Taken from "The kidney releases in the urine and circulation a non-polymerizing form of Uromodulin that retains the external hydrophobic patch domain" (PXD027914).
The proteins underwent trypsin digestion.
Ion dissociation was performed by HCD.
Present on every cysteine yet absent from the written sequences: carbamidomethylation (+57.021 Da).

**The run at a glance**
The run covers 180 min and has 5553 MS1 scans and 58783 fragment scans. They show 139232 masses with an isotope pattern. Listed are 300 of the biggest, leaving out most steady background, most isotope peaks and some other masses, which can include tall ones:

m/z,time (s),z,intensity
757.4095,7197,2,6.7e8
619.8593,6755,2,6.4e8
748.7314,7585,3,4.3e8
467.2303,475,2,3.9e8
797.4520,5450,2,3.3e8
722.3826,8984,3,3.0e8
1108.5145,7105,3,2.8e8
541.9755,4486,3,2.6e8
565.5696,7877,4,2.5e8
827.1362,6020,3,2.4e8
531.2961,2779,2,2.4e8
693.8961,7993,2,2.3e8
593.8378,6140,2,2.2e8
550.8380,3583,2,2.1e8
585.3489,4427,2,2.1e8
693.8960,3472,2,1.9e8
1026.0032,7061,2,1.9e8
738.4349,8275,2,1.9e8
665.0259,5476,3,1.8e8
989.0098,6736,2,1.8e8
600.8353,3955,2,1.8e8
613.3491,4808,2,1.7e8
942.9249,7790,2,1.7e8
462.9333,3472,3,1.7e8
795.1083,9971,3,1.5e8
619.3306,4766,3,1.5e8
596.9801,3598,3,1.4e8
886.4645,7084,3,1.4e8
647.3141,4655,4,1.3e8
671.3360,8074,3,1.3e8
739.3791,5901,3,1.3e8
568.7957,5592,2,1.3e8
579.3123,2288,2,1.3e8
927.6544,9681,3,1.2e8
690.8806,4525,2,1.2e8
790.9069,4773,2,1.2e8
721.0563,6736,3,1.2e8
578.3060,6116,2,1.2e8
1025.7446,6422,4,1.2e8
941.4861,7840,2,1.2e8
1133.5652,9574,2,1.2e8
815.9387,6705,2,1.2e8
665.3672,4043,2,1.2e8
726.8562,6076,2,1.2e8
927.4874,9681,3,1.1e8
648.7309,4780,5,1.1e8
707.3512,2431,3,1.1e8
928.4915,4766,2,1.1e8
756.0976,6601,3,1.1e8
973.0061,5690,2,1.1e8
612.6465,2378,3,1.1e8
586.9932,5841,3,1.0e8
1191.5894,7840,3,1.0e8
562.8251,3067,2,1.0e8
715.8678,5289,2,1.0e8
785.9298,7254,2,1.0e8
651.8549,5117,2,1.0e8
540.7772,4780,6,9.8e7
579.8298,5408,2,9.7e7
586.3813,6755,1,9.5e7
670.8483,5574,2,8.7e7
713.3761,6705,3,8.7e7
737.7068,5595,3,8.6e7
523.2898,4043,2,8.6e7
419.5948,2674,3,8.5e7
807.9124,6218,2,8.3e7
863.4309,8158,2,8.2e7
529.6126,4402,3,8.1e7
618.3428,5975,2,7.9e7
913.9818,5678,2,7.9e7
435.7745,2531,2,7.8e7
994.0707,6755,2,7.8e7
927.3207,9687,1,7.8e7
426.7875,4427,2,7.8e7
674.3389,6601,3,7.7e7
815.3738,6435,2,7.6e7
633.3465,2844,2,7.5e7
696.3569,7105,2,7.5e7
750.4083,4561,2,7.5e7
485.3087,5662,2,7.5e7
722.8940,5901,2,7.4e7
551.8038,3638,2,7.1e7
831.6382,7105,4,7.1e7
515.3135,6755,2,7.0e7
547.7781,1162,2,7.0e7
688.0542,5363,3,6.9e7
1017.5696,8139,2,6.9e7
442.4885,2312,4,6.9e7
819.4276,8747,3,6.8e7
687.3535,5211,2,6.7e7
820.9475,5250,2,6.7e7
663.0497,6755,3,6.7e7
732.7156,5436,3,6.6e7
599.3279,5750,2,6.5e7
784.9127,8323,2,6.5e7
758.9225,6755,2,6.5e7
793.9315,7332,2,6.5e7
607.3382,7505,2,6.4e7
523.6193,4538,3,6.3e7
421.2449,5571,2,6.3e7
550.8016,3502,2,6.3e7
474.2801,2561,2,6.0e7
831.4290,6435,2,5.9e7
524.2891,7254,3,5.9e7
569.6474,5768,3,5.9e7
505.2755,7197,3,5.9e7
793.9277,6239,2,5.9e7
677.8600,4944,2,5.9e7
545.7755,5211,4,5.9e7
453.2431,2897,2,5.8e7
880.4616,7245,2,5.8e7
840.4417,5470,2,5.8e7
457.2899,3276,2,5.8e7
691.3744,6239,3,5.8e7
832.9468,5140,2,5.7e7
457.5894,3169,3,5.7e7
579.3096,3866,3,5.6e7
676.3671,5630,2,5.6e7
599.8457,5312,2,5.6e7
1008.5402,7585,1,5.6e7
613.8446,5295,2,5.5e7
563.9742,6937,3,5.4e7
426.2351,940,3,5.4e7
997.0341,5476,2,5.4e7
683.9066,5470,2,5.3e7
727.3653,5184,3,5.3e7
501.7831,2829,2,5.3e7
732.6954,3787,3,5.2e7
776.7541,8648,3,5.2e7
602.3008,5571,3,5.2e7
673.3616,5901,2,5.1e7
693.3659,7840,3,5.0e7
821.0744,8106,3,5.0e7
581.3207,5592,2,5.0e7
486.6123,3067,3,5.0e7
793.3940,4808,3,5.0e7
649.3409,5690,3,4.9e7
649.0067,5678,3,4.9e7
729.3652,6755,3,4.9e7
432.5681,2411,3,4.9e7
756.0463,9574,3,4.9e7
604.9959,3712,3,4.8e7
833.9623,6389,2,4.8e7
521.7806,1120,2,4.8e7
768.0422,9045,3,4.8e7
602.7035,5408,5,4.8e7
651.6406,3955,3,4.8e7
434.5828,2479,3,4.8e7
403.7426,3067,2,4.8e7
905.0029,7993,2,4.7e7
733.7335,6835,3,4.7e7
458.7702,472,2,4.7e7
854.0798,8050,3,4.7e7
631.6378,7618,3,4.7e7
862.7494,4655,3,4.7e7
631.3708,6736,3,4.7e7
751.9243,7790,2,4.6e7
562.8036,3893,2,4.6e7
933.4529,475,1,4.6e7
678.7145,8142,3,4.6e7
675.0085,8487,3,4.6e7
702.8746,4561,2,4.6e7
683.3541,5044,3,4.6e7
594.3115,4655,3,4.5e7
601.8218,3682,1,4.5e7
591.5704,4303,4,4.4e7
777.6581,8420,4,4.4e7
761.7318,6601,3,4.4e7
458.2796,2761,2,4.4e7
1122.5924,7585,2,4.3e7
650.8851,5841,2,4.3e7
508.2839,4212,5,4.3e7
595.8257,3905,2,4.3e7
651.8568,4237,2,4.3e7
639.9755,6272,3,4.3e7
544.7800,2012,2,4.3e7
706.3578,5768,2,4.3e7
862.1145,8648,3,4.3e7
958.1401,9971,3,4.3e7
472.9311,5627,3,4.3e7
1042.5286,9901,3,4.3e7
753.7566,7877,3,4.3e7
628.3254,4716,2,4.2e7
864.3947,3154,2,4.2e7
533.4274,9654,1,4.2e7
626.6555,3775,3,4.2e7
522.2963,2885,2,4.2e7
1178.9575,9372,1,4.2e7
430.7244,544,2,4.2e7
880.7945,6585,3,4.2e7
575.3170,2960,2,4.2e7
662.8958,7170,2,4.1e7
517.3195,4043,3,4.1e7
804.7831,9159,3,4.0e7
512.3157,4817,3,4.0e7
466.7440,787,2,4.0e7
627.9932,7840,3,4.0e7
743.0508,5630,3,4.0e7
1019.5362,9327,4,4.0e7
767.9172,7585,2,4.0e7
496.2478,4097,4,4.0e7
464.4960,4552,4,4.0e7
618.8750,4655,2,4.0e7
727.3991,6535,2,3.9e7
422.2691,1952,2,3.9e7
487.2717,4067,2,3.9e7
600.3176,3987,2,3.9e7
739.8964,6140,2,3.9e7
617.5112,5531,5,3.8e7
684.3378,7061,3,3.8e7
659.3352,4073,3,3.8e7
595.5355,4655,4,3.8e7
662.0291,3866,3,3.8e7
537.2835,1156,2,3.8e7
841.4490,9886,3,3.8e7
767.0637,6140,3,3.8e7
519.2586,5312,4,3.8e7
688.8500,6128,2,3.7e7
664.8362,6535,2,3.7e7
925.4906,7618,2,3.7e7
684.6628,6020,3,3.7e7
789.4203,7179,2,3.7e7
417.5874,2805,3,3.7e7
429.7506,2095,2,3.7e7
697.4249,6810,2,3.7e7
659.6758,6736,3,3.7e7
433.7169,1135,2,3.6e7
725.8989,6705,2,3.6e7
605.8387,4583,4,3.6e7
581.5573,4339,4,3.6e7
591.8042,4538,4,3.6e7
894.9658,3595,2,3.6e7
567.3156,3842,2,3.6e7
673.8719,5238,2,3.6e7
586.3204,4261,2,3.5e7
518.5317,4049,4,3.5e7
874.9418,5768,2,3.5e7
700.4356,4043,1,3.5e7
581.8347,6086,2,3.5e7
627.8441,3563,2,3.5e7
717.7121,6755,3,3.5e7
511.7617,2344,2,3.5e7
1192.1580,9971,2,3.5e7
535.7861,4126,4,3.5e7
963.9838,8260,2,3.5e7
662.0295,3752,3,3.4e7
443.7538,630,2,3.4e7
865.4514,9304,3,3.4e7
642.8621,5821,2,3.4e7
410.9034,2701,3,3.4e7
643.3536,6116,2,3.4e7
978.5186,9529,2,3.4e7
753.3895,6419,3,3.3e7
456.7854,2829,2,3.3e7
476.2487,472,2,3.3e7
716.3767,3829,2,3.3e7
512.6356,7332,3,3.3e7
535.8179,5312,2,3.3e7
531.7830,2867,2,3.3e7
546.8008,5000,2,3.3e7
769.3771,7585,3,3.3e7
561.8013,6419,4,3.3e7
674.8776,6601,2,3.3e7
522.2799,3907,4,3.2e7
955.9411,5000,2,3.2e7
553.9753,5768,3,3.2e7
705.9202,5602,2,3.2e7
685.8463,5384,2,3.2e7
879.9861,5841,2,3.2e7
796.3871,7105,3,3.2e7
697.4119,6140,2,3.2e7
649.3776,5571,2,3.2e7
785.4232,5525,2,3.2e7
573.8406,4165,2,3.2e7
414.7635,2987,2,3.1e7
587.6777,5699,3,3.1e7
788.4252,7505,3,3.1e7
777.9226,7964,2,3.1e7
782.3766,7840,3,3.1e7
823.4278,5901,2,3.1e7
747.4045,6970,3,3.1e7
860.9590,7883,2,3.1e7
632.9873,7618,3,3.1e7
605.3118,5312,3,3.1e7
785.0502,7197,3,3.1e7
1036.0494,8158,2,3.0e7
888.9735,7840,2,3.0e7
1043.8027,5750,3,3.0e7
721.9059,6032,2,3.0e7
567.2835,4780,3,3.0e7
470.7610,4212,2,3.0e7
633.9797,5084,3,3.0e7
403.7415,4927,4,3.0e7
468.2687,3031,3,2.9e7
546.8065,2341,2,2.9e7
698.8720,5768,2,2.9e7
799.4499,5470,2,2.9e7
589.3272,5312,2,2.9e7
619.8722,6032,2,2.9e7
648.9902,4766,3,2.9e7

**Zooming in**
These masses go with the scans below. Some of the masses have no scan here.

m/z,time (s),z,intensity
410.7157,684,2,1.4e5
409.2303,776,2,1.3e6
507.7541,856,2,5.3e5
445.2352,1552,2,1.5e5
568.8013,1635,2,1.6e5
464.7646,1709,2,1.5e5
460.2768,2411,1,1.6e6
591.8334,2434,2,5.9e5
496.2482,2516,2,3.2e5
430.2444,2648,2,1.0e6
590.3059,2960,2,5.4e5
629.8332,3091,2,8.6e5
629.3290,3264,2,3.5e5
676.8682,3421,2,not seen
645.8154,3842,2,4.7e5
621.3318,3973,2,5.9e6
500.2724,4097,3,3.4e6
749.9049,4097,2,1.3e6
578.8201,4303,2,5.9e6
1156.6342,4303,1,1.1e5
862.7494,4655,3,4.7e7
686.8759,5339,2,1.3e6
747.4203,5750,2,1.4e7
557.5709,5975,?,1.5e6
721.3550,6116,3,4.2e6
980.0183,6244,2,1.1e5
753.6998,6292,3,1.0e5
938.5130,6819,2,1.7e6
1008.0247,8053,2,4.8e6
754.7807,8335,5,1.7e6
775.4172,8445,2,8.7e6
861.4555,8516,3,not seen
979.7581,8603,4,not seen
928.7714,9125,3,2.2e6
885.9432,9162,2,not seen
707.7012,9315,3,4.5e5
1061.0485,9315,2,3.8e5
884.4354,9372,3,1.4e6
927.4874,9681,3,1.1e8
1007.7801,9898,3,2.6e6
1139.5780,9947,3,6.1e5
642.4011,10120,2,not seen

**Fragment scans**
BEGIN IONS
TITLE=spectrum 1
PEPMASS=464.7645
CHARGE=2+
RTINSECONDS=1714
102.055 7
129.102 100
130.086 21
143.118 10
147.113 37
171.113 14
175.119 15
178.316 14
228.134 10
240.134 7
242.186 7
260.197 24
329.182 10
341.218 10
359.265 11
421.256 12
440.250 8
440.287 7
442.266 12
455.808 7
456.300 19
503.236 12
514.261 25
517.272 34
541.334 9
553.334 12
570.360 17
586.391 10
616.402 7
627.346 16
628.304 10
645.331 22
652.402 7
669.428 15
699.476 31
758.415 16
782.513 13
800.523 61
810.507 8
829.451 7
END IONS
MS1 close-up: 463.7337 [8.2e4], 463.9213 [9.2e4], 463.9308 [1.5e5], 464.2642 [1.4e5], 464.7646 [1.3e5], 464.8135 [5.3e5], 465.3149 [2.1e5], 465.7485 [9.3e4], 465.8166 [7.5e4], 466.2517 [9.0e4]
Rank 1: VALQGGIDR
Conf.: secure
Peak annotations: 517.272 -> y5, 645.331 -> y6, 758.415 -> y7, 175.119 -> y1, 171.113 -> b2, 628.304 -> y6-NH3, 143.118 -> a2, 829.451 -> y8
Looks chimeric with: KTLNIVLK [z=2] - 147.113 -> y1, 260.197 -> y2, 359.265 -> y3, 570.360 -> b5, 586.391 -> y5, 669.428 -> b6, 699.476 -> y6, 782.513 -> b7, 800.523 -> y7

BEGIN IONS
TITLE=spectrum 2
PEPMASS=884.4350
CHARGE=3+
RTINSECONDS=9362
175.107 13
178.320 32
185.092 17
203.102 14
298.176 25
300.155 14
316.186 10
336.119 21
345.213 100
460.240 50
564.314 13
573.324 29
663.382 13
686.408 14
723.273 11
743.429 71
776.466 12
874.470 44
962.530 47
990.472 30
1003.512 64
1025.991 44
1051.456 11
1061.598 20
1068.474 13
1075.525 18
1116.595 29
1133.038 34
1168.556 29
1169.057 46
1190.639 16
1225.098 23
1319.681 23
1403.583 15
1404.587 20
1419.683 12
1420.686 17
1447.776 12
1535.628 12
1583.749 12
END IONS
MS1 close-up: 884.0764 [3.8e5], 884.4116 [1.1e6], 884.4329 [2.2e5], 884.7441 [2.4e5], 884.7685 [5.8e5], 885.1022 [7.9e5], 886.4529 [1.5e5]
Rank 1: TTLADVAGCDEAKEEVGELVEFLR
Conf.: secure
Peak annotations: 962.530 -> y8, 1169.057 -> y21++ iso1, 1025.991 -> y18++, 1133.038 -> y20++, 990.472 -> y17++, 1168.556 -> y21++, 298.176 -> b3-H2O, 1319.681 -> y11, 1225.098 -> y22++, 1061.598 -> y9, 1075.525 -> y19++, 185.092 -> b2-H2O, 1190.639 -> y10, 203.102 -> b2, 300.155 -> internal LAD, 663.382 -> y5, 175.107 -> a2, 564.314 -> y4, 776.466 -> y6, 1447.776 -> y12, 316.186 -> b3
Looks chimeric with: GNYGYNAATGVYGDMIEMGILDPTK [z=3] - 345.213 -> y3, 460.240 -> y4, 573.324 -> y5, 686.408 -> y6, 743.429 -> y7, 874.470 -> y8, 1003.512 -> y9, 1068.474 -> b11, 1116.595 -> y10, 1403.583 -> b14, 1419.683 -> y13

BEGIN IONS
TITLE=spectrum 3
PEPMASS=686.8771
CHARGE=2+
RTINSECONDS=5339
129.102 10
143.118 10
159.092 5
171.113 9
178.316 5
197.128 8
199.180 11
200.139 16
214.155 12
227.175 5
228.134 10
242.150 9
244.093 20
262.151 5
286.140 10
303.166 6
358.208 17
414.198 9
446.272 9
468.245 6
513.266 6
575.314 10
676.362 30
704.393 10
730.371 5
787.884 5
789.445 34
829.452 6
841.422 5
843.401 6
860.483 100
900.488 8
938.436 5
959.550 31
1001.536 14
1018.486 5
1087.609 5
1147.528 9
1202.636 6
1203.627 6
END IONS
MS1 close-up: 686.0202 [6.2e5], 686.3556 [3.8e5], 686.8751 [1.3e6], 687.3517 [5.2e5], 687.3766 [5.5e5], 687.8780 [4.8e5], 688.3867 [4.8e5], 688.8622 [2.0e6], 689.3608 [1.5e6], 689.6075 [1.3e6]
Rank 1: GLDQVALTEAISR
Conf.: secure
Peak annotations: 860.483 -> y8, 789.445 -> y7, 959.550 -> y9, 676.362 -> y6, 244.093 -> internal DQ, 358.208 -> y3-NH3, 200.139 -> internal QV-CO, 143.118 -> a2, 228.134 -> internal QV, 286.140 -> b3, 575.314 -> y5, 171.113 -> b2, 414.198 -> b4, 446.272 -> y4, 1202.636 -> y11, 513.266 -> b5, 1087.609 -> y10, 262.151 -> y2
Looks chimeric with: QLLQDGWDVTATVRDPNK [z=3] - 242.150 -> b2, 829.452 -> y7, 841.422 -> b7, 900.488 -> y8, 1001.536 -> y9

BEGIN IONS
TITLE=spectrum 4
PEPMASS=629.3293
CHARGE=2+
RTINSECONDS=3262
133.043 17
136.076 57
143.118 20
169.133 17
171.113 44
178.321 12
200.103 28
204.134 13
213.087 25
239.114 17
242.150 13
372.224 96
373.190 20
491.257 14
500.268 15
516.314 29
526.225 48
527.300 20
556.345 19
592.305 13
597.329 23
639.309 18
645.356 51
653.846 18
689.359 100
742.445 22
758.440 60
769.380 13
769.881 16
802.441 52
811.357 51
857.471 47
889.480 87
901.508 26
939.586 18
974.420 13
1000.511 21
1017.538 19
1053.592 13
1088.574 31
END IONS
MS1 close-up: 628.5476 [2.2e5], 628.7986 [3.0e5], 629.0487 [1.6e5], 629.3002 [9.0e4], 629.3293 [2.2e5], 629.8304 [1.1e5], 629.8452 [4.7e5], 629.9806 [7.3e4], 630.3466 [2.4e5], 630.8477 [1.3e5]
Rank 1: M[Oxidation]GPVDSVALPAGK
Conf.: secure
Peak annotations: 372.224 -> y4, 857.471 -> y9, 597.329 -> prec-CH4SO++, 742.445 -> y8, 527.300 -> y11++, 556.345 -> y6, 1053.592 -> y11, 204.134 -> y2
Looks chimeric with: HTSEALGDYCAGPNHVLPTSGTAR [z=4] - 239.114 -> b2, 491.257 -> y5, 526.225 -> b5, 592.305 -> y6, 639.309 -> b6, 689.359 -> y7, 802.441 -> y8, 811.357 -> b8, 901.508 -> y9, 974.420 -> b9

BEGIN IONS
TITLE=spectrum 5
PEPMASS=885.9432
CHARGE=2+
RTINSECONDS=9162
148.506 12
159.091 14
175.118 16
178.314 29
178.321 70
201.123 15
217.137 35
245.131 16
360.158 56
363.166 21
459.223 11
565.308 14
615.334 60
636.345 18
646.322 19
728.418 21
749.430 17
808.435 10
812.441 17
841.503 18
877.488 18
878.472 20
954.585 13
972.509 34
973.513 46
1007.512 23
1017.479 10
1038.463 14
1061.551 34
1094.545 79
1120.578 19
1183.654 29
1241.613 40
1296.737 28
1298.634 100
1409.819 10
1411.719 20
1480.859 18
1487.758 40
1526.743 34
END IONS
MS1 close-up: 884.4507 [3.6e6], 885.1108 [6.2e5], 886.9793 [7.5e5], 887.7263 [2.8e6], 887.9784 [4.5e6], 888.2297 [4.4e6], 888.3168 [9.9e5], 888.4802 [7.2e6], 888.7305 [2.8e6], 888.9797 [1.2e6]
Rank 1: MLDLGFSEELANIYR
Conf.: secure
Peak annotations: 1298.634 -> y11, 1094.545 -> y9, 360.158 -> b3, 1241.613 -> y10, 217.137 -> a2, 1526.743 -> y13, 1007.512 -> y8, 878.472 -> y7, 1411.719 -> y12, 636.345 -> y5, 749.430 -> y6, 175.118 -> y1, 245.131 -> b2, 565.308 -> y4
Looks chimeric with: QYAILNDILLPELEK [z=2] - 363.166 -> b3, 615.334 -> y5, 728.418 -> y6, 841.503 -> y7, 954.585 -> y8, 1183.654 -> y10, 1296.737 -> y11, 1409.819 -> y12, 1480.859 -> y13

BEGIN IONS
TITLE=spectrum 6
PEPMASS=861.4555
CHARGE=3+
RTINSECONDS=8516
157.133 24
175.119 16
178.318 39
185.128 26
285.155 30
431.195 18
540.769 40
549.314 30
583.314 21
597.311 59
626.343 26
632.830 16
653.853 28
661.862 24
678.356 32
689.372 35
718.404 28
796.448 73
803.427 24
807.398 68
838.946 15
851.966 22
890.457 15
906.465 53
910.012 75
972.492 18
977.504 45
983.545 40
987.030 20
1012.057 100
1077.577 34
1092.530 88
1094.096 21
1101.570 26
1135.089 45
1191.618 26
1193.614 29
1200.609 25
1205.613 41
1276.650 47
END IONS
Rank 1: LDDKVVHSADLIALDAVEEGGIFR
Conf.: probable
Peak annotations: 1092.530 -> y10, 807.398 -> y7, 597.311 -> b11++, 906.465 -> y8, 1276.650 -> y12, 977.504 -> y9, 1205.613 -> y11, 540.769 -> b10++, 689.372 -> b13++, 678.356 -> y6, 549.314 -> y5, 1193.614 -> b11, 653.853 -> b12++, 185.128 -> internal IA, 803.427 -> b15++, 157.133 -> internal IA-CO, 175.119 -> y1, 838.946 -> b16++

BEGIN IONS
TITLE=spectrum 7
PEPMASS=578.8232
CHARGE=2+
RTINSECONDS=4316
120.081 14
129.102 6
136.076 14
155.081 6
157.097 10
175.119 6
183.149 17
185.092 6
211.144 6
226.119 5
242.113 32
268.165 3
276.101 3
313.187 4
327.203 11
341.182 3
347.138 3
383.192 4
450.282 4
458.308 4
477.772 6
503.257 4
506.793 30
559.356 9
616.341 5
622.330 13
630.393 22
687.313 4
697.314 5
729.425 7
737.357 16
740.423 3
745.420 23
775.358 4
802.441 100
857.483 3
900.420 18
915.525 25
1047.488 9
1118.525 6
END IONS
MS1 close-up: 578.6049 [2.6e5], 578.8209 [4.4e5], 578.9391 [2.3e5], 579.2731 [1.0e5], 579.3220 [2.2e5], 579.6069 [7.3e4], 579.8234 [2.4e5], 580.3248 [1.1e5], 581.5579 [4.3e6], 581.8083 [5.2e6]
Rank 1: SGPLGDATAVLR
Conf.: probable
Peak annotations: 802.441 -> y8, 242.113 -> b3, 506.793 -> y10++, 915.525 -> y9, 745.420 -> y7, 630.393 -> y6, 183.149 -> internal PL-CO, 559.356 -> y5, 175.119 -> y1, 211.144 -> internal PL, 155.081 -> internal GP, 458.308 -> y4, 383.192 -> internal PLGD, 268.165 -> internal GPL

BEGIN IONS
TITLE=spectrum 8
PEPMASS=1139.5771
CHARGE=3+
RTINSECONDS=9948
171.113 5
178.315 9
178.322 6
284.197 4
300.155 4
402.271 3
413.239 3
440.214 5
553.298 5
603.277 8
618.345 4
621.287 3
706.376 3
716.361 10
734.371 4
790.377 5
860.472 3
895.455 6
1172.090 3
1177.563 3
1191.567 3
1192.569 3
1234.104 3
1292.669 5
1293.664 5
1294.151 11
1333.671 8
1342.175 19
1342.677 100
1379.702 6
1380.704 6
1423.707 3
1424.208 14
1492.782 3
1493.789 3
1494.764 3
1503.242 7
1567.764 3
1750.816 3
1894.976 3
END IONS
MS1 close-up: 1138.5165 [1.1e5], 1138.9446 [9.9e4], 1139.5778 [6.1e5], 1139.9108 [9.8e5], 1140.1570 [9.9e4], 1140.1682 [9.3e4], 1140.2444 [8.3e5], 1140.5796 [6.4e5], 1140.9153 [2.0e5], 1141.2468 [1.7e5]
Rank 1: IGLEGTYPPFSFVDESGKLSGFEVELSEALAK
Conf.: probable
Peak annotations: 1342.175 -> y25++, 716.361 -> b7-H2O, 1333.671 -> y25-NH3++, 1380.704 -> y13 iso1, 1379.702 -> y13, 1293.664 -> y12 iso1, 1292.669 -> y12, 171.113 -> b2, 553.298 -> b6-H2O, 284.197 -> b3, 734.371 -> b7, 300.155 -> internal GLE, 618.345 -> y6, 402.271 -> y4, 860.472 -> y8, 1493.789 -> y14 iso1, 1492.782 -> y14, 413.239 -> b4, 706.376 -> a7, 1423.707 -> y26++

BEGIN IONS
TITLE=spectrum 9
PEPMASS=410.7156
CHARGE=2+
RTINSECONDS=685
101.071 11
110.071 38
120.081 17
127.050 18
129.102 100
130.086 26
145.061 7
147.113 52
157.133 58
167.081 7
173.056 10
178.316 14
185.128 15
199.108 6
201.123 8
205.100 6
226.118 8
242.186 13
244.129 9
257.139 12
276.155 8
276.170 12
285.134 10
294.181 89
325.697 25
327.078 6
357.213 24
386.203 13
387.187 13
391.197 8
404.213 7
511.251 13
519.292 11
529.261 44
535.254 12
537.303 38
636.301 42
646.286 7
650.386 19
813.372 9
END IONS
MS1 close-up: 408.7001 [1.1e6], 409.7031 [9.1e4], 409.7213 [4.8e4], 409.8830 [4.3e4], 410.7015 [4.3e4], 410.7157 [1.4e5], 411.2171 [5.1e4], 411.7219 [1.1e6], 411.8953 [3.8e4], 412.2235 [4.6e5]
Rank 1: ALTMQEK
Conf.: secure
Peak annotations: 129.102 -> y1-H2O, 157.133 -> a2, 147.113 -> y1, 636.301 -> y5, 130.086 -> y1-NH3, 185.128 -> b2, 387.187 -> y3-NH3, 386.203 -> y3-H2O, 535.254 -> y4, 101.071 -> imm. Q, 276.155 -> y2, 404.213 -> y3

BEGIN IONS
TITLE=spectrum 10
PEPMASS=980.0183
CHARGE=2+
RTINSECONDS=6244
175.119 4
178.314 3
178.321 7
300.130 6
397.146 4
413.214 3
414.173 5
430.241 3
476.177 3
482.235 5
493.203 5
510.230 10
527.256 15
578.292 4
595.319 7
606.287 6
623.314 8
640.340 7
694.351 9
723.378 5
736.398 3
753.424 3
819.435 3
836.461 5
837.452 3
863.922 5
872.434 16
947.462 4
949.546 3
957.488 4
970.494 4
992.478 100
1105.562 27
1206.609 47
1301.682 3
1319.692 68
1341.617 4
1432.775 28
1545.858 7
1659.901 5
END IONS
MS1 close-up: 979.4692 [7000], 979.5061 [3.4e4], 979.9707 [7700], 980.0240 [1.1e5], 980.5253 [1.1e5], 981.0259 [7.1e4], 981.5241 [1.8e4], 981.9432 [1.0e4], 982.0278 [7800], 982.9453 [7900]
Rank 1: NGQNLILTLPSNPTTGYR
Conf.: probable
Not ruled out: NGQNLIITLPSNPTTGYR - outside chance
These differ only by I and L, which have the same mass.
Peak annotations under the best match: 992.478 -> y9, 1319.692 -> y12, 1206.609 -> y11, 1432.775 -> y13, 1105.562 -> y10, 527.256 -> b5, 510.230 -> b5-NH3, 694.351 -> y6, 623.314 -> b6-NH3, 1545.858 -> y14, 640.340 -> b6, 300.130 -> b3, 414.173 -> b4, 836.461 -> b8-H2O, 1659.901 -> y15, 397.146 -> b4-NH3, 175.119 -> y1, 413.214 -> internal GQNL, 837.452 -> b8-NH3, 736.398 -> b7-NH3, 1301.682 -> y12-H2O, 753.424 -> b7, 949.546 -> b9-H2O

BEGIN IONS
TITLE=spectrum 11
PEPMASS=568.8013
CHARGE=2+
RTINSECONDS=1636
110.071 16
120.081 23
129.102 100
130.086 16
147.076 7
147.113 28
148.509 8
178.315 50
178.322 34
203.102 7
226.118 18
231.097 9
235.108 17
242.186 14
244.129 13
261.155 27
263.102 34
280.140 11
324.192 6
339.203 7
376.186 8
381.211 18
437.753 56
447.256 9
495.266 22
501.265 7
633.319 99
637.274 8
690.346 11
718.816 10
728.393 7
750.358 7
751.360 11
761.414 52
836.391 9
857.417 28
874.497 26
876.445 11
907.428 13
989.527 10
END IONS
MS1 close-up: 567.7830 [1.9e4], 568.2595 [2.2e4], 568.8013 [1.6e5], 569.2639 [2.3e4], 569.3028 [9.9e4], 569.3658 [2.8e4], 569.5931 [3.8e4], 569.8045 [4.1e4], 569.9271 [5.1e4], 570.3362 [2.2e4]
Rank 1: FDLKGESVNK
Conf.: secure
Peak annotations: 129.102 -> y1-H2O, 633.319 -> y6, 437.753 -> y8++, 761.414 -> y7, 263.102 -> b2, 147.113 -> y1, 261.155 -> y2, 874.497 -> y8, 120.081 -> imm. F, 495.266 -> y9++, 381.211 -> y7++, 235.108 -> a2, 130.086 -> y1-NH3, 242.186 -> internal LK, 244.129 -> y2-NH3, 280.140 -> y5-NH3++, 876.445 -> b8, 690.346 -> b6, 989.527 -> y9, 447.256 -> y4, 376.186 -> b3

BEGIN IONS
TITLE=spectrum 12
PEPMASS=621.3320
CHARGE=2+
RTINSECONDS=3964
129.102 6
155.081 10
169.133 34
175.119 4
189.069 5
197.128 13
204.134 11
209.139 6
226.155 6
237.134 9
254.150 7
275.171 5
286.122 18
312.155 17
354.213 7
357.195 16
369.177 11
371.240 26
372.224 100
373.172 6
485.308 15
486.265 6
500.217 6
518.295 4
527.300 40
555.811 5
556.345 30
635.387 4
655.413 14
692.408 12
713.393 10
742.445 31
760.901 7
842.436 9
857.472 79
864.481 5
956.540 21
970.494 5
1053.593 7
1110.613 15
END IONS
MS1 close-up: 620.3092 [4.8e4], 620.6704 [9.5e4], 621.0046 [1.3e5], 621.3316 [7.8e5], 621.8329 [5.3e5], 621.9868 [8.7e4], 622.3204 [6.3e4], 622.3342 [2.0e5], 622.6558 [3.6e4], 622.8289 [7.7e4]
Relative to scan 4, this peptide measures about 15.99 Da lighter. Shared peaks include scan 4's y2, y4, y6, y8, y9, y11 and y11++.
Rank 1: MGPVDSVALPAGK
Conf.: secure
Peak annotations: 372.224 -> y4, 857.472 -> y9, 527.300 -> y11++, 169.133 -> internal PV-CO, 742.445 -> y8, 556.345 -> y6, 956.540 -> y10, 286.122 -> b3, 312.155 -> internal PVD, 485.308 -> y5, 1110.613 -> y12, 655.413 -> y7, 197.128 -> internal PV, 369.177 -> internal GPVD, 204.134 -> y2, 155.081 -> internal GP, 354.213 -> y4-H2O, 1053.593 -> y11, 254.150 -> internal GPV, 500.217 -> b5, 373.172 -> internal DSVA, 129.102 -> y1-H2O, 555.811 -> y12++, 275.171 -> y3, 189.069 -> b2, 518.295 -> y11-H2O++
Looks chimeric with: HVLITAGPTQENIDPVR [z=3] - 175.119 -> y1, 237.134 -> b2, 371.240 -> y3, 486.265 -> y4, 635.387 -> b6, 692.408 -> b7, 713.393 -> y6, 842.436 -> y7, 970.494 -> y8

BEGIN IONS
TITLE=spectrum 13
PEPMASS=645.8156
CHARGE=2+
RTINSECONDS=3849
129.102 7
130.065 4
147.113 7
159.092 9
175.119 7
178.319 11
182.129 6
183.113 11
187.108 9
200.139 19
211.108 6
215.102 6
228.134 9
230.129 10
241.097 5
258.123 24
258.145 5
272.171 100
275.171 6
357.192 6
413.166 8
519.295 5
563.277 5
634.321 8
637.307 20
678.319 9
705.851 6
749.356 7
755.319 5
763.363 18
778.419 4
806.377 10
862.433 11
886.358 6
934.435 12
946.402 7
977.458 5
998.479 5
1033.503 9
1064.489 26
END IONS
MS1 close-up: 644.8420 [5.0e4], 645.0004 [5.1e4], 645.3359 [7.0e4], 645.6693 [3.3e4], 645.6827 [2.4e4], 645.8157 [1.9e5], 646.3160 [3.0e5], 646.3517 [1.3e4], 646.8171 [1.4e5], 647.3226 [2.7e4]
Rank 1: WAVQQSGFDPR
Conf.: secure
Peak annotations: 272.171 -> y2, 258.123 -> b2, 200.139 -> internal VQ-CO, 934.435 -> y8, 806.377 -> y7, 230.129 -> a2, 678.319 -> y6, 159.092 -> imm. W, 1033.503 -> y9, 228.134 -> internal VQ, 175.119 -> y1, 357.192 -> b3

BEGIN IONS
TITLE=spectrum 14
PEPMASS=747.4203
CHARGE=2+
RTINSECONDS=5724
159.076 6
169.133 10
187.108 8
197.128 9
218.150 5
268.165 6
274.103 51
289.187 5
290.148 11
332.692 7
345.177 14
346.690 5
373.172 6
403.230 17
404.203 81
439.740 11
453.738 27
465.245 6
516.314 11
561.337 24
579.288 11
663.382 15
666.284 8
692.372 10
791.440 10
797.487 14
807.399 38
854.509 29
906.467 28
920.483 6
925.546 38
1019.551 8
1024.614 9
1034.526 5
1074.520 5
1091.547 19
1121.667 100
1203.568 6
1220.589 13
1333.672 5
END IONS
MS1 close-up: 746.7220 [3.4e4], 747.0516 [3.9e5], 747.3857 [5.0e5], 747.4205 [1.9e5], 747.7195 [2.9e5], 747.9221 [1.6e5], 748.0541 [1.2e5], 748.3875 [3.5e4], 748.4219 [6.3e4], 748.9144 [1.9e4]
Rank 1: SADVPVAGPGEILIR
Conf.: secure
Peak annotations: 1121.667 -> y11, 274.103 -> b3, 925.546 -> y9, 854.509 -> y8, 561.337 -> y11++, 797.487 -> y7, 345.177 -> a4, 1024.614 -> y10, 268.165 -> internal PVA, 373.172 -> b4, 159.076 -> b2

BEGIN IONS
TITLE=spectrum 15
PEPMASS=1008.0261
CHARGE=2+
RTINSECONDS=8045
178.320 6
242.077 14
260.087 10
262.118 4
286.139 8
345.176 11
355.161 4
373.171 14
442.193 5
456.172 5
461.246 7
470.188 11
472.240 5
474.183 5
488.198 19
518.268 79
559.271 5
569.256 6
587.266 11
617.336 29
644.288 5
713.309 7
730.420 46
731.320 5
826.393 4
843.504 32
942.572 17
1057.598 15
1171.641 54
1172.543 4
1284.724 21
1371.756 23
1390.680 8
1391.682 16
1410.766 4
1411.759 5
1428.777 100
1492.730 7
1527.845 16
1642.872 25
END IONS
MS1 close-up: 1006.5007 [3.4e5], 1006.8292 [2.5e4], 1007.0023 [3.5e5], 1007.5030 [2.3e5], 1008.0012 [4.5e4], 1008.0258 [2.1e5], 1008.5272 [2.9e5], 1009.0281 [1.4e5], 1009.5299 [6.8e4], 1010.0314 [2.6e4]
Rank 1: DSGIDVGSINDVILVGGQTR
Conf.: secure
Peak annotations: 1428.777 -> y14, 518.268 -> y5, 1171.641 -> y11, 730.420 -> y7, 843.504 -> y8, 617.336 -> y6, 1642.872 -> y16, 1371.756 -> y13, 1284.724 -> y12, 488.198 -> b5, 942.572 -> y9, 1527.845 -> y15, 1057.598 -> y10, 242.077 -> b3-H2O, 373.171 -> b4, 587.266 -> b6, 470.188 -> b5-H2O, 345.176 -> a4, 260.087 -> b3, 286.139 -> internal GID, 461.246 -> y4, 713.309 -> b8-H2O, 569.256 -> b6-H2O, 1411.759 -> y14-NH3, 731.320 -> b8, 559.271 -> a6, 644.288 -> b7, 826.393 -> b9-H2O, 1410.766 -> y14-H2O, 355.161 -> b4-H2O, 1172.543 -> b12

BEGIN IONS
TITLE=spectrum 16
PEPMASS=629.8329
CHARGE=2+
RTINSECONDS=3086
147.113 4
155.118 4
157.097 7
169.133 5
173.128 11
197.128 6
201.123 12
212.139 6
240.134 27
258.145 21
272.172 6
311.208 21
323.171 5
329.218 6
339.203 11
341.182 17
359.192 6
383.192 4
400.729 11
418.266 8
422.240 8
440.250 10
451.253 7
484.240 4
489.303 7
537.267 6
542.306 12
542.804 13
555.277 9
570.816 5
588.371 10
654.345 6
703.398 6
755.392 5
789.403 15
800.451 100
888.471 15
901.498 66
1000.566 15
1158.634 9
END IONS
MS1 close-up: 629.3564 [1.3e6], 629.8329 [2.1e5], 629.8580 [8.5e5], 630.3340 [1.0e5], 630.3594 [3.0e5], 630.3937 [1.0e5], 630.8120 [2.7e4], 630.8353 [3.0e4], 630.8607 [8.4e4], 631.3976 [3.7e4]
Rank 1: SSPVVCGVANIR
Conf.: probable
Peak annotations: 888.471 -> y8, 789.403 -> y7, 542.804 -> y10++
Looks chimeric with: VGTVTPDVATAVK [z=2] - 147.113 -> y1, 157.097 -> b2, 258.145 -> b3, 418.266 -> y4, 489.303 -> y5, 588.371 -> y6, 703.398 -> y7, 800.451 -> y8, 901.498 -> y9, 1000.566 -> y10, 1158.634 -> y12

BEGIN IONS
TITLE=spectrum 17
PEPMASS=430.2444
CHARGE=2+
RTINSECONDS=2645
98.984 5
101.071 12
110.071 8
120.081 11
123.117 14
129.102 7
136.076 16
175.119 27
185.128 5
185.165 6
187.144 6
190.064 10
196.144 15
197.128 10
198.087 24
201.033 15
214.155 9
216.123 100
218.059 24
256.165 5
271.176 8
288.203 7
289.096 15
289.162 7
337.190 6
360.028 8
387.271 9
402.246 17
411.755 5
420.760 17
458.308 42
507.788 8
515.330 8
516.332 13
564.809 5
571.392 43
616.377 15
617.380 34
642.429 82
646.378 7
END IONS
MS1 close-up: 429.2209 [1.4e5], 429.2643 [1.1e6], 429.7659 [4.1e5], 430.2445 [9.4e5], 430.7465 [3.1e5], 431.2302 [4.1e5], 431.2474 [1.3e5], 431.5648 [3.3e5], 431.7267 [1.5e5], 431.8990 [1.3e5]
Rank 1: GCALAVLR
Conf.: favoured
Not ruled out: GCAIAVLR - outside chance
These differ only by I and L, which have the same mass.
Peak annotations under the best match: 642.429 -> y6, 571.392 -> y5, 458.308 -> y4, 175.119 -> y1, 218.059 -> b2, 289.096 -> b3, 190.064 -> a2, 387.271 -> y3, 271.176 -> y2-NH3, 288.203 -> y2, 256.165 -> internal ALA

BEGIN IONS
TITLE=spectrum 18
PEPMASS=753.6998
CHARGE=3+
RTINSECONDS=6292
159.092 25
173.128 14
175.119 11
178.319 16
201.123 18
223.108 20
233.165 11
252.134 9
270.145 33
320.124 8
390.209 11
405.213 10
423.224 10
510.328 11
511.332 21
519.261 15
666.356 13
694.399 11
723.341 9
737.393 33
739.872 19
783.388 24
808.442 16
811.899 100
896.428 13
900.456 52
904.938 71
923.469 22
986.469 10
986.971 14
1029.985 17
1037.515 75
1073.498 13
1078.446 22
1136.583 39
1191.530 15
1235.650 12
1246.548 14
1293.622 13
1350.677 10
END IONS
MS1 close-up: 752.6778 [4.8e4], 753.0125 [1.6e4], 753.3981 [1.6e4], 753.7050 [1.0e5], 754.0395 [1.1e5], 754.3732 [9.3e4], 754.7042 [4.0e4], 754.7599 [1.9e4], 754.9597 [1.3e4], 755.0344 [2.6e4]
Rank 1: LSSYWGSGADVVHYAYLSQR
Conf.: secure
Peak annotations: 811.899 -> y15++, 1037.515 -> y8, 904.938 -> y16++, 900.456 -> y7, 1136.583 -> y9, 737.393 -> y6, 270.145 -> b3-H2O, 159.092 -> imm. W, 783.388 -> y14++, 739.872 -> y13++, 201.123 -> b2, 1029.985 -> y18++, 519.261 -> y8++, 173.128 -> a2, 986.971 -> y17++ iso1, 666.356 -> y5, 1073.498 -> y19++, 896.428 -> y16-NH3++, 1235.650 -> y10, 175.119 -> y1, 390.209 -> y3, 986.469 -> y17++, 1350.677 -> y11

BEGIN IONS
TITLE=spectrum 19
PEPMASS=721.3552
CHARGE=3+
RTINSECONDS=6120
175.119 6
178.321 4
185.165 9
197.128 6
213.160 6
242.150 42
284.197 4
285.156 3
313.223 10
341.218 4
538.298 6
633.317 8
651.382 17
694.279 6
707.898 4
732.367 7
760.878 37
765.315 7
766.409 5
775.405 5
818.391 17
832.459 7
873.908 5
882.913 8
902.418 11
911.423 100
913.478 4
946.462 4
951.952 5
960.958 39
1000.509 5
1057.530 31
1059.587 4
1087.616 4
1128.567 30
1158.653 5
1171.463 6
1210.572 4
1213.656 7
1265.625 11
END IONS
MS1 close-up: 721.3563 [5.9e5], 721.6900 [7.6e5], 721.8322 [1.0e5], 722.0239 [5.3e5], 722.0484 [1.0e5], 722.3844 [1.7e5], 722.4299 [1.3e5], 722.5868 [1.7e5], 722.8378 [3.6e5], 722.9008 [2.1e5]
Rank 1: AGLVGEDGPTHAGSFDLSYLR
Conf.: probable
Not ruled out: AGLVGEDGPTHAGSFDISYLR - outside chance
These differ only by I and L, which have the same mass.
Peak annotations under the best match: 911.423 -> y17++, 242.150 -> b3, 960.958 -> y18++, 760.878 -> y14++, 1057.530 -> y9, 1128.567 -> y10, 651.382 -> y5, 818.391 -> y15++, 1265.625 -> y11, 902.418 -> y17-H2O++, 313.223 -> a4, 185.165 -> internal LV-CO, 882.913 -> y16++, 633.317 -> y11++, 732.367 -> y13++, 213.160 -> internal LV, 538.298 -> y4, 175.119 -> y1, 766.409 -> y6, 1000.509 -> y8, 873.908 -> y16-H2O++, 951.952 -> y18-H2O++, 913.478 -> y7, 341.218 -> b4

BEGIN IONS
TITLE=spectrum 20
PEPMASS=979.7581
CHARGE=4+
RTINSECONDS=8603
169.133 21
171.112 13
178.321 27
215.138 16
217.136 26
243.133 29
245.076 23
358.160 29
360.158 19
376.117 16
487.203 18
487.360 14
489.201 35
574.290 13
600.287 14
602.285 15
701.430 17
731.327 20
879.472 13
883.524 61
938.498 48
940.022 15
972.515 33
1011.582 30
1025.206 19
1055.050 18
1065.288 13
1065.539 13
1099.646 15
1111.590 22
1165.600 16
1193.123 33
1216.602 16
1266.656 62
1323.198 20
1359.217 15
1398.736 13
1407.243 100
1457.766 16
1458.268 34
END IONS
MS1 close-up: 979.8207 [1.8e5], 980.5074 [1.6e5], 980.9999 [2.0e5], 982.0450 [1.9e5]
Rank 1: LMDELELSATPAIFYLDDKGGLQQQQGAPSPDKLVK
Conf.: probable
Peak annotations: 1407.243 -> y26++, 1266.656 -> y23++, 883.524 -> y8, 938.498 -> y26+++, 489.201 -> b4, 1458.268 -> y27++ iso1, 1193.123 -> y22++, 1011.582 -> y10, 358.160 -> internal DEL, 243.133 -> internal EL, 217.136 -> a2, 245.076 -> internal DE, 1111.590 -> y21++, 731.327 -> b6, 1323.198 -> y24++, 360.158 -> b3, 1055.050 -> y20++, 487.203 -> internal DELE, 215.138 -> internal EL-CO, 376.117 -> internal MDE, 1457.766 -> y27++, 940.022 -> y18++, 602.285 -> b5, 487.360 -> y4, 1398.736 -> y26-NH3++, 574.290 -> a5, 171.112 -> internal GL

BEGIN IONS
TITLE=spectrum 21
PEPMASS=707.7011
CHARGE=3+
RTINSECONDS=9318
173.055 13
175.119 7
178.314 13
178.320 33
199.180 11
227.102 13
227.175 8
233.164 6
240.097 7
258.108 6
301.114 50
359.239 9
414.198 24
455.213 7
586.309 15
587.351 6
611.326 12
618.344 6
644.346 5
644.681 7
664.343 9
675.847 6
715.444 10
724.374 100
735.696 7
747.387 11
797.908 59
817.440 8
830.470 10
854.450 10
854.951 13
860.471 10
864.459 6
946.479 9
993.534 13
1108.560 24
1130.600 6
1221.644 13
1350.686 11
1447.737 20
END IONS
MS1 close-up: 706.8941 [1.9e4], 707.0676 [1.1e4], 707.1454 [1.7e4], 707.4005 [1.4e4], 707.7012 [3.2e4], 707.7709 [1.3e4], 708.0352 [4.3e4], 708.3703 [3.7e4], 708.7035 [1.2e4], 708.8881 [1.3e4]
Rank 1: [Carbamyl]-EQIIFPEIDYDKIDALR
Conf.: probable
Peak annotations: 724.374 -> y12++, 797.908 -> y13++, 301.114 -> b2, 414.198 -> b3, 1108.560 -> y9, 1447.737 -> y12, 173.055 -> b1, 1221.644 -> y10, 227.102 -> internal PE, 993.534 -> y8, 854.951 -> y14++ iso1, 611.326 -> y10++, 1350.686 -> y11, 199.180 -> internal II-CO, 830.470 -> y7, 854.450 -> y14++, 715.444 -> y6, 359.239 -> y3, 227.175 -> internal II, 175.119 -> y1, 455.213 -> internal PEID, 675.847 -> y11++, 587.351 -> y5

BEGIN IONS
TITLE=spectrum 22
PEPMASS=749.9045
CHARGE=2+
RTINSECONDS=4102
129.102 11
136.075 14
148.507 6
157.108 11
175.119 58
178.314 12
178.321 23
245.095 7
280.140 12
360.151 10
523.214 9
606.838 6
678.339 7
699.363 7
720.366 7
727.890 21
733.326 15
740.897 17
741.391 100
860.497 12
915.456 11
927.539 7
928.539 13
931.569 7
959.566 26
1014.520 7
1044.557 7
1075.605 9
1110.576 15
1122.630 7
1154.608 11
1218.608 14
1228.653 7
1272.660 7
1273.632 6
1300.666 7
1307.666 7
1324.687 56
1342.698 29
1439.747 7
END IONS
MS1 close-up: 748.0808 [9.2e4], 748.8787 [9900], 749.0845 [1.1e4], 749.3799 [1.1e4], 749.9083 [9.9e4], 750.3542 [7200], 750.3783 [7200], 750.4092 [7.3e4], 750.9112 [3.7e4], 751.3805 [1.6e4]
Rank 1: RNTLVYLVYSDR
Conf.: secure
Peak annotations: 741.391 -> prec-NH3++, 175.119 -> y1, 1324.687 -> b11, 1342.698 -> y11, 959.566 -> b8, 740.897 -> prec-H2O++, 1110.576 -> y9-NH3, 136.075 -> imm. Y, 860.497 -> b7, 157.108 -> y1-H2O, 915.456 -> y7, 360.151 -> y3-NH3, 523.214 -> y4-NH3, 1014.520 -> y8, 1228.653 -> y10, 1122.630 -> b9, 1307.666 -> b11-NH3, 931.569 -> a8

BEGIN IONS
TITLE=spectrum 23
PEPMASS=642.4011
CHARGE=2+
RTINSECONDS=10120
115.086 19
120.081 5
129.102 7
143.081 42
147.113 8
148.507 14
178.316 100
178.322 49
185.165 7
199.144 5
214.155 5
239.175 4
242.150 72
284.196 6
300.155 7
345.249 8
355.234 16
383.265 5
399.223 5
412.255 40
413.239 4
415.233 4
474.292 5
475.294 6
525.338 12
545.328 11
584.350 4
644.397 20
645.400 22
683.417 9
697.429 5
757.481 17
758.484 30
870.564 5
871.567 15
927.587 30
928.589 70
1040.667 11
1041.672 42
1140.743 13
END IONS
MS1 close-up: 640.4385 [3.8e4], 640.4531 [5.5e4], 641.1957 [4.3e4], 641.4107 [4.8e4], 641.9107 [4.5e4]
Rank 1: unidentified

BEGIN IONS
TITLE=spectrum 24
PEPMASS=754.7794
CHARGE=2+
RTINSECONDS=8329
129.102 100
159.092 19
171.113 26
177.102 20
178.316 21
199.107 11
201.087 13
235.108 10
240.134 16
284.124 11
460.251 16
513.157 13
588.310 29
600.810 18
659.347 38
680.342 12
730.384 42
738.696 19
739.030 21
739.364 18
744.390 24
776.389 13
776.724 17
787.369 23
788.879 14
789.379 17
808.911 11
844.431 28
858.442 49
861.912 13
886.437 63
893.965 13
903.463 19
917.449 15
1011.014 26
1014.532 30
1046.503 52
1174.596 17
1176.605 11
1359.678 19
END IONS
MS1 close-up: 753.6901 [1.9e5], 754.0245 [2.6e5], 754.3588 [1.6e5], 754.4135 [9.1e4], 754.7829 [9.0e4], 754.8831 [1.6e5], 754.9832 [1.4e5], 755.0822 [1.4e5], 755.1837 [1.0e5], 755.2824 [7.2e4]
Rank 1: no reliable match

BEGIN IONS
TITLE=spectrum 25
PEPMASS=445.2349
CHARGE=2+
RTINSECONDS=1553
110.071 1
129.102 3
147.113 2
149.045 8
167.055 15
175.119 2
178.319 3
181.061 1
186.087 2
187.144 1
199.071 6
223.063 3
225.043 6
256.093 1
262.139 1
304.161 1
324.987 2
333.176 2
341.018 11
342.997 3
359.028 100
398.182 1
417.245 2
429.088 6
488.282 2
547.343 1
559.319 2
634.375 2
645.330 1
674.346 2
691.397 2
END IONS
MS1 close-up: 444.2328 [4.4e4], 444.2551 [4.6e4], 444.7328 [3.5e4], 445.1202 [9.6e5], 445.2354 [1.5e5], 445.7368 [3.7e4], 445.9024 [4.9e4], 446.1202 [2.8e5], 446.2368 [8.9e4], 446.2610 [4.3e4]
Rank 1: ANAWIADK as its M+1 isotope
Conf.: favoured
Peak annotations: 129.102 -> y1-H2O, 147.113 -> y1, 186.087 -> b2, 333.176 -> y3, 262.139 -> y2

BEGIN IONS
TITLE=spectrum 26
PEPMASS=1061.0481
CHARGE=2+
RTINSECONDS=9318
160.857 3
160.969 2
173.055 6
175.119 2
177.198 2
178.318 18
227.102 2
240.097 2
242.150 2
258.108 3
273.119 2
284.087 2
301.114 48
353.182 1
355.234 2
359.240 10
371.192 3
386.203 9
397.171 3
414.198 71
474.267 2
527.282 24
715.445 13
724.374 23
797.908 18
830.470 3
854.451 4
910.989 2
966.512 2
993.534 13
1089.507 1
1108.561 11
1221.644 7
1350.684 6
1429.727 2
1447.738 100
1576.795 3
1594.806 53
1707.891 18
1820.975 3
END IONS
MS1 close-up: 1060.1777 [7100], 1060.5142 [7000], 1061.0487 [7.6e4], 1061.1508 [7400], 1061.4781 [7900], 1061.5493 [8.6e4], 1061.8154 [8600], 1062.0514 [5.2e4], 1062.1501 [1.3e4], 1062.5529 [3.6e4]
The same neutral mass as scan 21, in a different charge state and at about the same time. Recurring here: scan 21's y8, y9, y10, y11, y12, y12++, y13++ and y14++.
Rank 1: [Carbamyl]-EQIIFPEIDYDKIDALR
Conf.: probable
Peak annotations: 1447.738 -> y12, 414.198 -> b3, 1594.806 -> y13, 301.114 -> b2, 527.282 -> b4, 724.374 -> y12++, 1707.891 -> y14, 797.908 -> y13++, 993.534 -> y8, 715.445 -> y6, 1108.561 -> y9, 359.240 -> y3, 386.203 -> a3, 1221.644 -> y10, 173.055 -> b1, 1350.684 -> y11, 854.451 -> y14++, 397.171 -> b3-NH3, 1576.795 -> y13-H2O, 830.470 -> y7, 1820.975 -> y15, 175.119 -> y1, 1429.727 -> y12-H2O, 242.150 -> internal QI, 284.087 -> b2-NH3, 474.267 -> y4, 910.989 -> y15++, 227.102 -> internal PE, 273.119 -> a2, 355.234 -> internal QII, 966.512 -> y16-NH3++

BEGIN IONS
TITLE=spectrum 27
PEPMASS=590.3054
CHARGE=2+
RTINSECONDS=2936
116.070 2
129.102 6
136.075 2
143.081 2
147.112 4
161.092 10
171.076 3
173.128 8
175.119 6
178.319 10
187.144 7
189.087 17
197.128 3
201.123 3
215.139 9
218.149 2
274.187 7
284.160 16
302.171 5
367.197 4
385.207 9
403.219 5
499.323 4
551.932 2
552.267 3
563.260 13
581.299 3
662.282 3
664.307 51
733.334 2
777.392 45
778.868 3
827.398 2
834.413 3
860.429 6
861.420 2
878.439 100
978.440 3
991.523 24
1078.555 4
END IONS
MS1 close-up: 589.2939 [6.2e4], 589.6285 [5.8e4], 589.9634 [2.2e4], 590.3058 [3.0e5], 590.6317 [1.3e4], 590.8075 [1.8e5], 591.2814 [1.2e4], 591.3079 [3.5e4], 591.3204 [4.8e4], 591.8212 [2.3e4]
Rank 1: TSITLTCEVR
Conf.: secure
Peak annotations: 878.439 -> y7, 664.307 -> y5, 991.523 -> y8, 189.087 -> b2, 284.160 -> b3-H2O, 563.260 -> y4, 161.092 -> a2, 215.139 -> internal IT, 385.207 -> b4-H2O, 173.128 -> internal SI-CO, 274.187 -> y2, 187.144 -> internal IT-CO, 175.119 -> y1, 860.429 -> y7-H2O, 302.171 -> b3, 403.219 -> b4, 1078.555 -> y9, 201.123 -> internal SI, 171.076 -> b2-H2O, 197.128 -> internal IT-H2O, 581.299 -> prec-H2O++, 861.420 -> y7-NH3

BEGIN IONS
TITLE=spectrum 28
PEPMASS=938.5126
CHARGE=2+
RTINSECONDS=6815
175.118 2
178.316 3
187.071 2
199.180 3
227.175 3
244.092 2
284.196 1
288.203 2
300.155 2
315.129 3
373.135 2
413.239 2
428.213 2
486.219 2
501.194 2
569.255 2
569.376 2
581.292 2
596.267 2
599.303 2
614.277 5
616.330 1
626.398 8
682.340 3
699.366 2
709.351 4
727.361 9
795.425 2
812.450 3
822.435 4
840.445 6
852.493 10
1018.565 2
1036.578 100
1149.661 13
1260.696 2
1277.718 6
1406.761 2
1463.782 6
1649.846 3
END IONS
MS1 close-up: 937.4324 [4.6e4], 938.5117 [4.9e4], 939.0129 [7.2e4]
Rank 1: LLGEGEQLPSPEGPLAIR
Conf.: secure
Peak annotations: 1036.578 -> y10, 1149.661 -> y11, 852.493 -> y8, 727.361 -> b7, 626.398 -> y6, 1277.718 -> y12, 840.445 -> b8, 1463.782 -> y14, 822.435 -> b8-H2O, 709.351 -> b7-H2O, 199.180 -> a2, 1649.846 -> y16, 315.129 -> internal GEQ, 227.175 -> b2, 812.450 -> a8, 1260.696 -> y12-NH3, 699.366 -> a7, 187.071 -> internal GE, 175.118 -> y1, 1406.761 -> y13, 581.292 -> b6-H2O, 244.092 -> internal GEG, 1018.565 -> y10-H2O, 300.155 -> internal LGE, 413.239 -> b4, 373.135 -> internal GEGE, 599.303 -> b6, 428.213 -> internal GEQL, 288.203 -> y2, 569.376 -> y5, 284.196 -> b3

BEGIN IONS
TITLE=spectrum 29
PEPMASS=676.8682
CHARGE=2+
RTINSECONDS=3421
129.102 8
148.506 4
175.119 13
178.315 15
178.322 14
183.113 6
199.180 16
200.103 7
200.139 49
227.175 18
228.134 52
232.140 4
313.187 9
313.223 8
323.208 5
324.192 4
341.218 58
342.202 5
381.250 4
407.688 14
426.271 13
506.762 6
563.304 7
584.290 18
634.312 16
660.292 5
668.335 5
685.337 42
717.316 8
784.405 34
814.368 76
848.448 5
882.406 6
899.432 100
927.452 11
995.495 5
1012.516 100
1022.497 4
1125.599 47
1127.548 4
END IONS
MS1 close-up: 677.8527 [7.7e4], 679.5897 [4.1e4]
Rank 1: NLLIDVTGNTHR
Conf.: secure
Peak annotations: 1012.516 -> y9, 899.432 -> y8, 341.218 -> b3, 228.134 -> b2, 200.139 -> a2, 1125.599 -> y10, 685.337 -> y6, 784.405 -> y7, 227.175 -> internal LL, 584.290 -> y5, 199.180 -> internal LL-CO, 175.119 -> y1, 313.223 -> a3, 563.304 -> y10++, 882.406 -> y8-NH3, 506.762 -> y9++, 342.202 -> internal LID, 995.495 -> y9-NH3, 323.208 -> b3-H2O, 324.192 -> b3-NH3

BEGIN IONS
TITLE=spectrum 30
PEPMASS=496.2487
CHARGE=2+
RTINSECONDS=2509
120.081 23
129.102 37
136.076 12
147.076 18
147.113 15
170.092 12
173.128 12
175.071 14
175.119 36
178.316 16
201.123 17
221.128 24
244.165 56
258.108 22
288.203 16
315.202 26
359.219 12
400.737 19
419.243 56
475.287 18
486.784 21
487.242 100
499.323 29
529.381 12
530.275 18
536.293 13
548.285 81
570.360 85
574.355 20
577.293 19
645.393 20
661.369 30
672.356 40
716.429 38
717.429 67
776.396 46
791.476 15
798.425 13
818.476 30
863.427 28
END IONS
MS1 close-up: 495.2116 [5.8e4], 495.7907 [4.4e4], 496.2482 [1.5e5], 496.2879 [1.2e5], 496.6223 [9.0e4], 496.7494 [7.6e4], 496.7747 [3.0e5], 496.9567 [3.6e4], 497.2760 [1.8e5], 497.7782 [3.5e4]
Rank 1: QSDLEMIR
Conf.: secure
Peak annotations: 487.242 -> prec-H2O++, 548.285 -> y4, 419.243 -> y3, 776.396 -> y6, 175.119 -> y1, 661.369 -> y5, 863.427 -> y7, 530.275 -> y4-H2O, 288.203 -> y2
Looks chimeric with: SSTFAAIAPK [z=2] - 147.113 -> y1, 175.071 -> b2, 244.165 -> y2, 315.202 -> y3, 499.323 -> y5, 570.360 -> y6, 717.429 -> y7, 818.476 -> y8

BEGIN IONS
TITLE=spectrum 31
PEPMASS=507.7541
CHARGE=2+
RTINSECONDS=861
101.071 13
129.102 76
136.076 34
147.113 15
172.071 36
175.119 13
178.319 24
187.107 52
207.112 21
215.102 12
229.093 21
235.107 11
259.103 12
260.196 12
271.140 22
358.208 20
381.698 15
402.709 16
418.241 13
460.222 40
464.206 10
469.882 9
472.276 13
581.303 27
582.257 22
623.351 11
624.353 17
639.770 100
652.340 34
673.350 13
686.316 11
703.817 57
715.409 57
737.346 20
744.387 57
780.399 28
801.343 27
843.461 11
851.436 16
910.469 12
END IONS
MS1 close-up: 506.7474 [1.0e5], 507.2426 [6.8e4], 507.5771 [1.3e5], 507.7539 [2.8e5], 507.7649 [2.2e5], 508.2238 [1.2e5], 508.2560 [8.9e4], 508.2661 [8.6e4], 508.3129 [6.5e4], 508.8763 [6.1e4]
Rank 1: YAQAYTAAR
Conf.: secure
Peak annotations: 136.076 -> imm. Y, 652.340 -> y6, 780.399 -> y7, 581.303 -> y5, 207.112 -> a2, 851.436 -> y8, 381.698 -> y7-H2O++, 175.119 -> y1, 418.241 -> y4, 101.071 -> imm. Q, 235.107 -> b2
Looks chimeric with: NGVASNPDLK [z=2] - 147.113 -> y1, 172.071 -> b2, 260.196 -> y2, 271.140 -> b3, 472.276 -> y4, 673.350 -> y6, 744.387 -> y7, 843.461 -> y8

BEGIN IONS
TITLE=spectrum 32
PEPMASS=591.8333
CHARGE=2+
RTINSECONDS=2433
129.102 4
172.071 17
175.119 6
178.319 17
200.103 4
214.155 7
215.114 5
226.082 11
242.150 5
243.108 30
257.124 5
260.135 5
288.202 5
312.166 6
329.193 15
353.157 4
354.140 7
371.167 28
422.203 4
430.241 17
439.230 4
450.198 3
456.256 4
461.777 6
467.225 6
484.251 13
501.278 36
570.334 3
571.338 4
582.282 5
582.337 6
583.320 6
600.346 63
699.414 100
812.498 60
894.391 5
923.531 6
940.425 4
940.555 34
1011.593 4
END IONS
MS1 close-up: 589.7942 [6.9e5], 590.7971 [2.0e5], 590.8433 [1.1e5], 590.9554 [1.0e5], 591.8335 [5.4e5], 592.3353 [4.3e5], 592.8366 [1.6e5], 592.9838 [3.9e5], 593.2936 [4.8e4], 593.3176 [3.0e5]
Rank 1: NGAQIVVATPGR
Conf.: secure
Peak annotations: 699.414 -> y7, 600.346 -> y6, 812.498 -> y8, 501.278 -> y5, 940.555 -> y9, 243.108 -> b3, 371.167 -> b4, 172.071 -> b2, 430.241 -> y4, 329.193 -> y3, 484.251 -> b5, 226.082 -> b3-NH3, 354.140 -> b4-NH3, 214.155 -> internal QI-CO, 467.225 -> b5-NH3, 312.166 -> y3-NH3, 175.119 -> y1, 461.777 -> y9-H2O++, 923.531 -> y9-NH3, 583.320 -> b6, 582.337 -> y6-H2O, 257.124 -> internal GAQ, 242.150 -> internal QI, 215.114 -> a3, 456.256 -> a5, 200.103 -> internal AQ, 1011.593 -> y10, 353.157 -> b4-H2O

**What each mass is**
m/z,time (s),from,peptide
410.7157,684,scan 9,ALTMQEK
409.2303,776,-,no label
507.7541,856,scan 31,YAQAYTAAR
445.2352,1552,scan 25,ANAWIADK as its M+1 isotope (uncertain)
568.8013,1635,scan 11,FDLKGESVNK
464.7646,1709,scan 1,VALQGGIDR
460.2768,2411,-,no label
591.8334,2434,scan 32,NGAQIVVATPGR
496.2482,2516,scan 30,QSDLEMIR
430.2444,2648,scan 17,GCALAVLR (I or L uncertain)
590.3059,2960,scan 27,TSITLTCEVR
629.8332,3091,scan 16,SSPVVCGVANIR
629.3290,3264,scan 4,M[Oxidation]GPVDSVALPAGK
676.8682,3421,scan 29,NLLIDVTGNTHR
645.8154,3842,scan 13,WAVQQSGFDPR
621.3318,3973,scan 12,MGPVDSVALPAGK
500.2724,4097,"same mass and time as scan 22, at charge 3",RNTLVYLVYSDR
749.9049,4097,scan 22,RNTLVYLVYSDR
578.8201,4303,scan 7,SGPLGDATAVLR
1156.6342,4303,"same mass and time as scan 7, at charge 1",SGPLGDATAVLR
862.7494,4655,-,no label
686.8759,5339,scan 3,GLDQVALTEAISR
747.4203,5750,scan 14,SADVPVAGPGEILIR
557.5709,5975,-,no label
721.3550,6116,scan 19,AGLVGEDGPTHAGSFDLSYLR
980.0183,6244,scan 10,NGQNLILTLPSNPTTGYR
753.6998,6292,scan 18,LSSYWGSGADVVHYAYLSQR
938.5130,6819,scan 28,LLGEGEQLPSPEGPLAIR
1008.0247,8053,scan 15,DSGIDVGSINDVILVGGQTR
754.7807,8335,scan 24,no label
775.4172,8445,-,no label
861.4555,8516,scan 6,LDDKVVHSADLIALDAVEEGGIFR
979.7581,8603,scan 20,LMDELELSATPAIFYLDDKGGLQQQQGAPSPDKLVK
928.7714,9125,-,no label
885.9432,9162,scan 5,MLDLGFSEELANIYR
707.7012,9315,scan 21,[Carbamyl]-EQIIFPEIDYDKIDALR
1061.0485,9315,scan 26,[Carbamyl]-EQIIFPEIDYDKIDALR
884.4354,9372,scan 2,TTLADVAGCDEAKEEVGELVEFLR
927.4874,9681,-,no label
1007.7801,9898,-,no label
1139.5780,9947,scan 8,IGLEGTYPPFSFVDESGKLSGFEVELSEALAK
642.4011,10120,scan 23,no label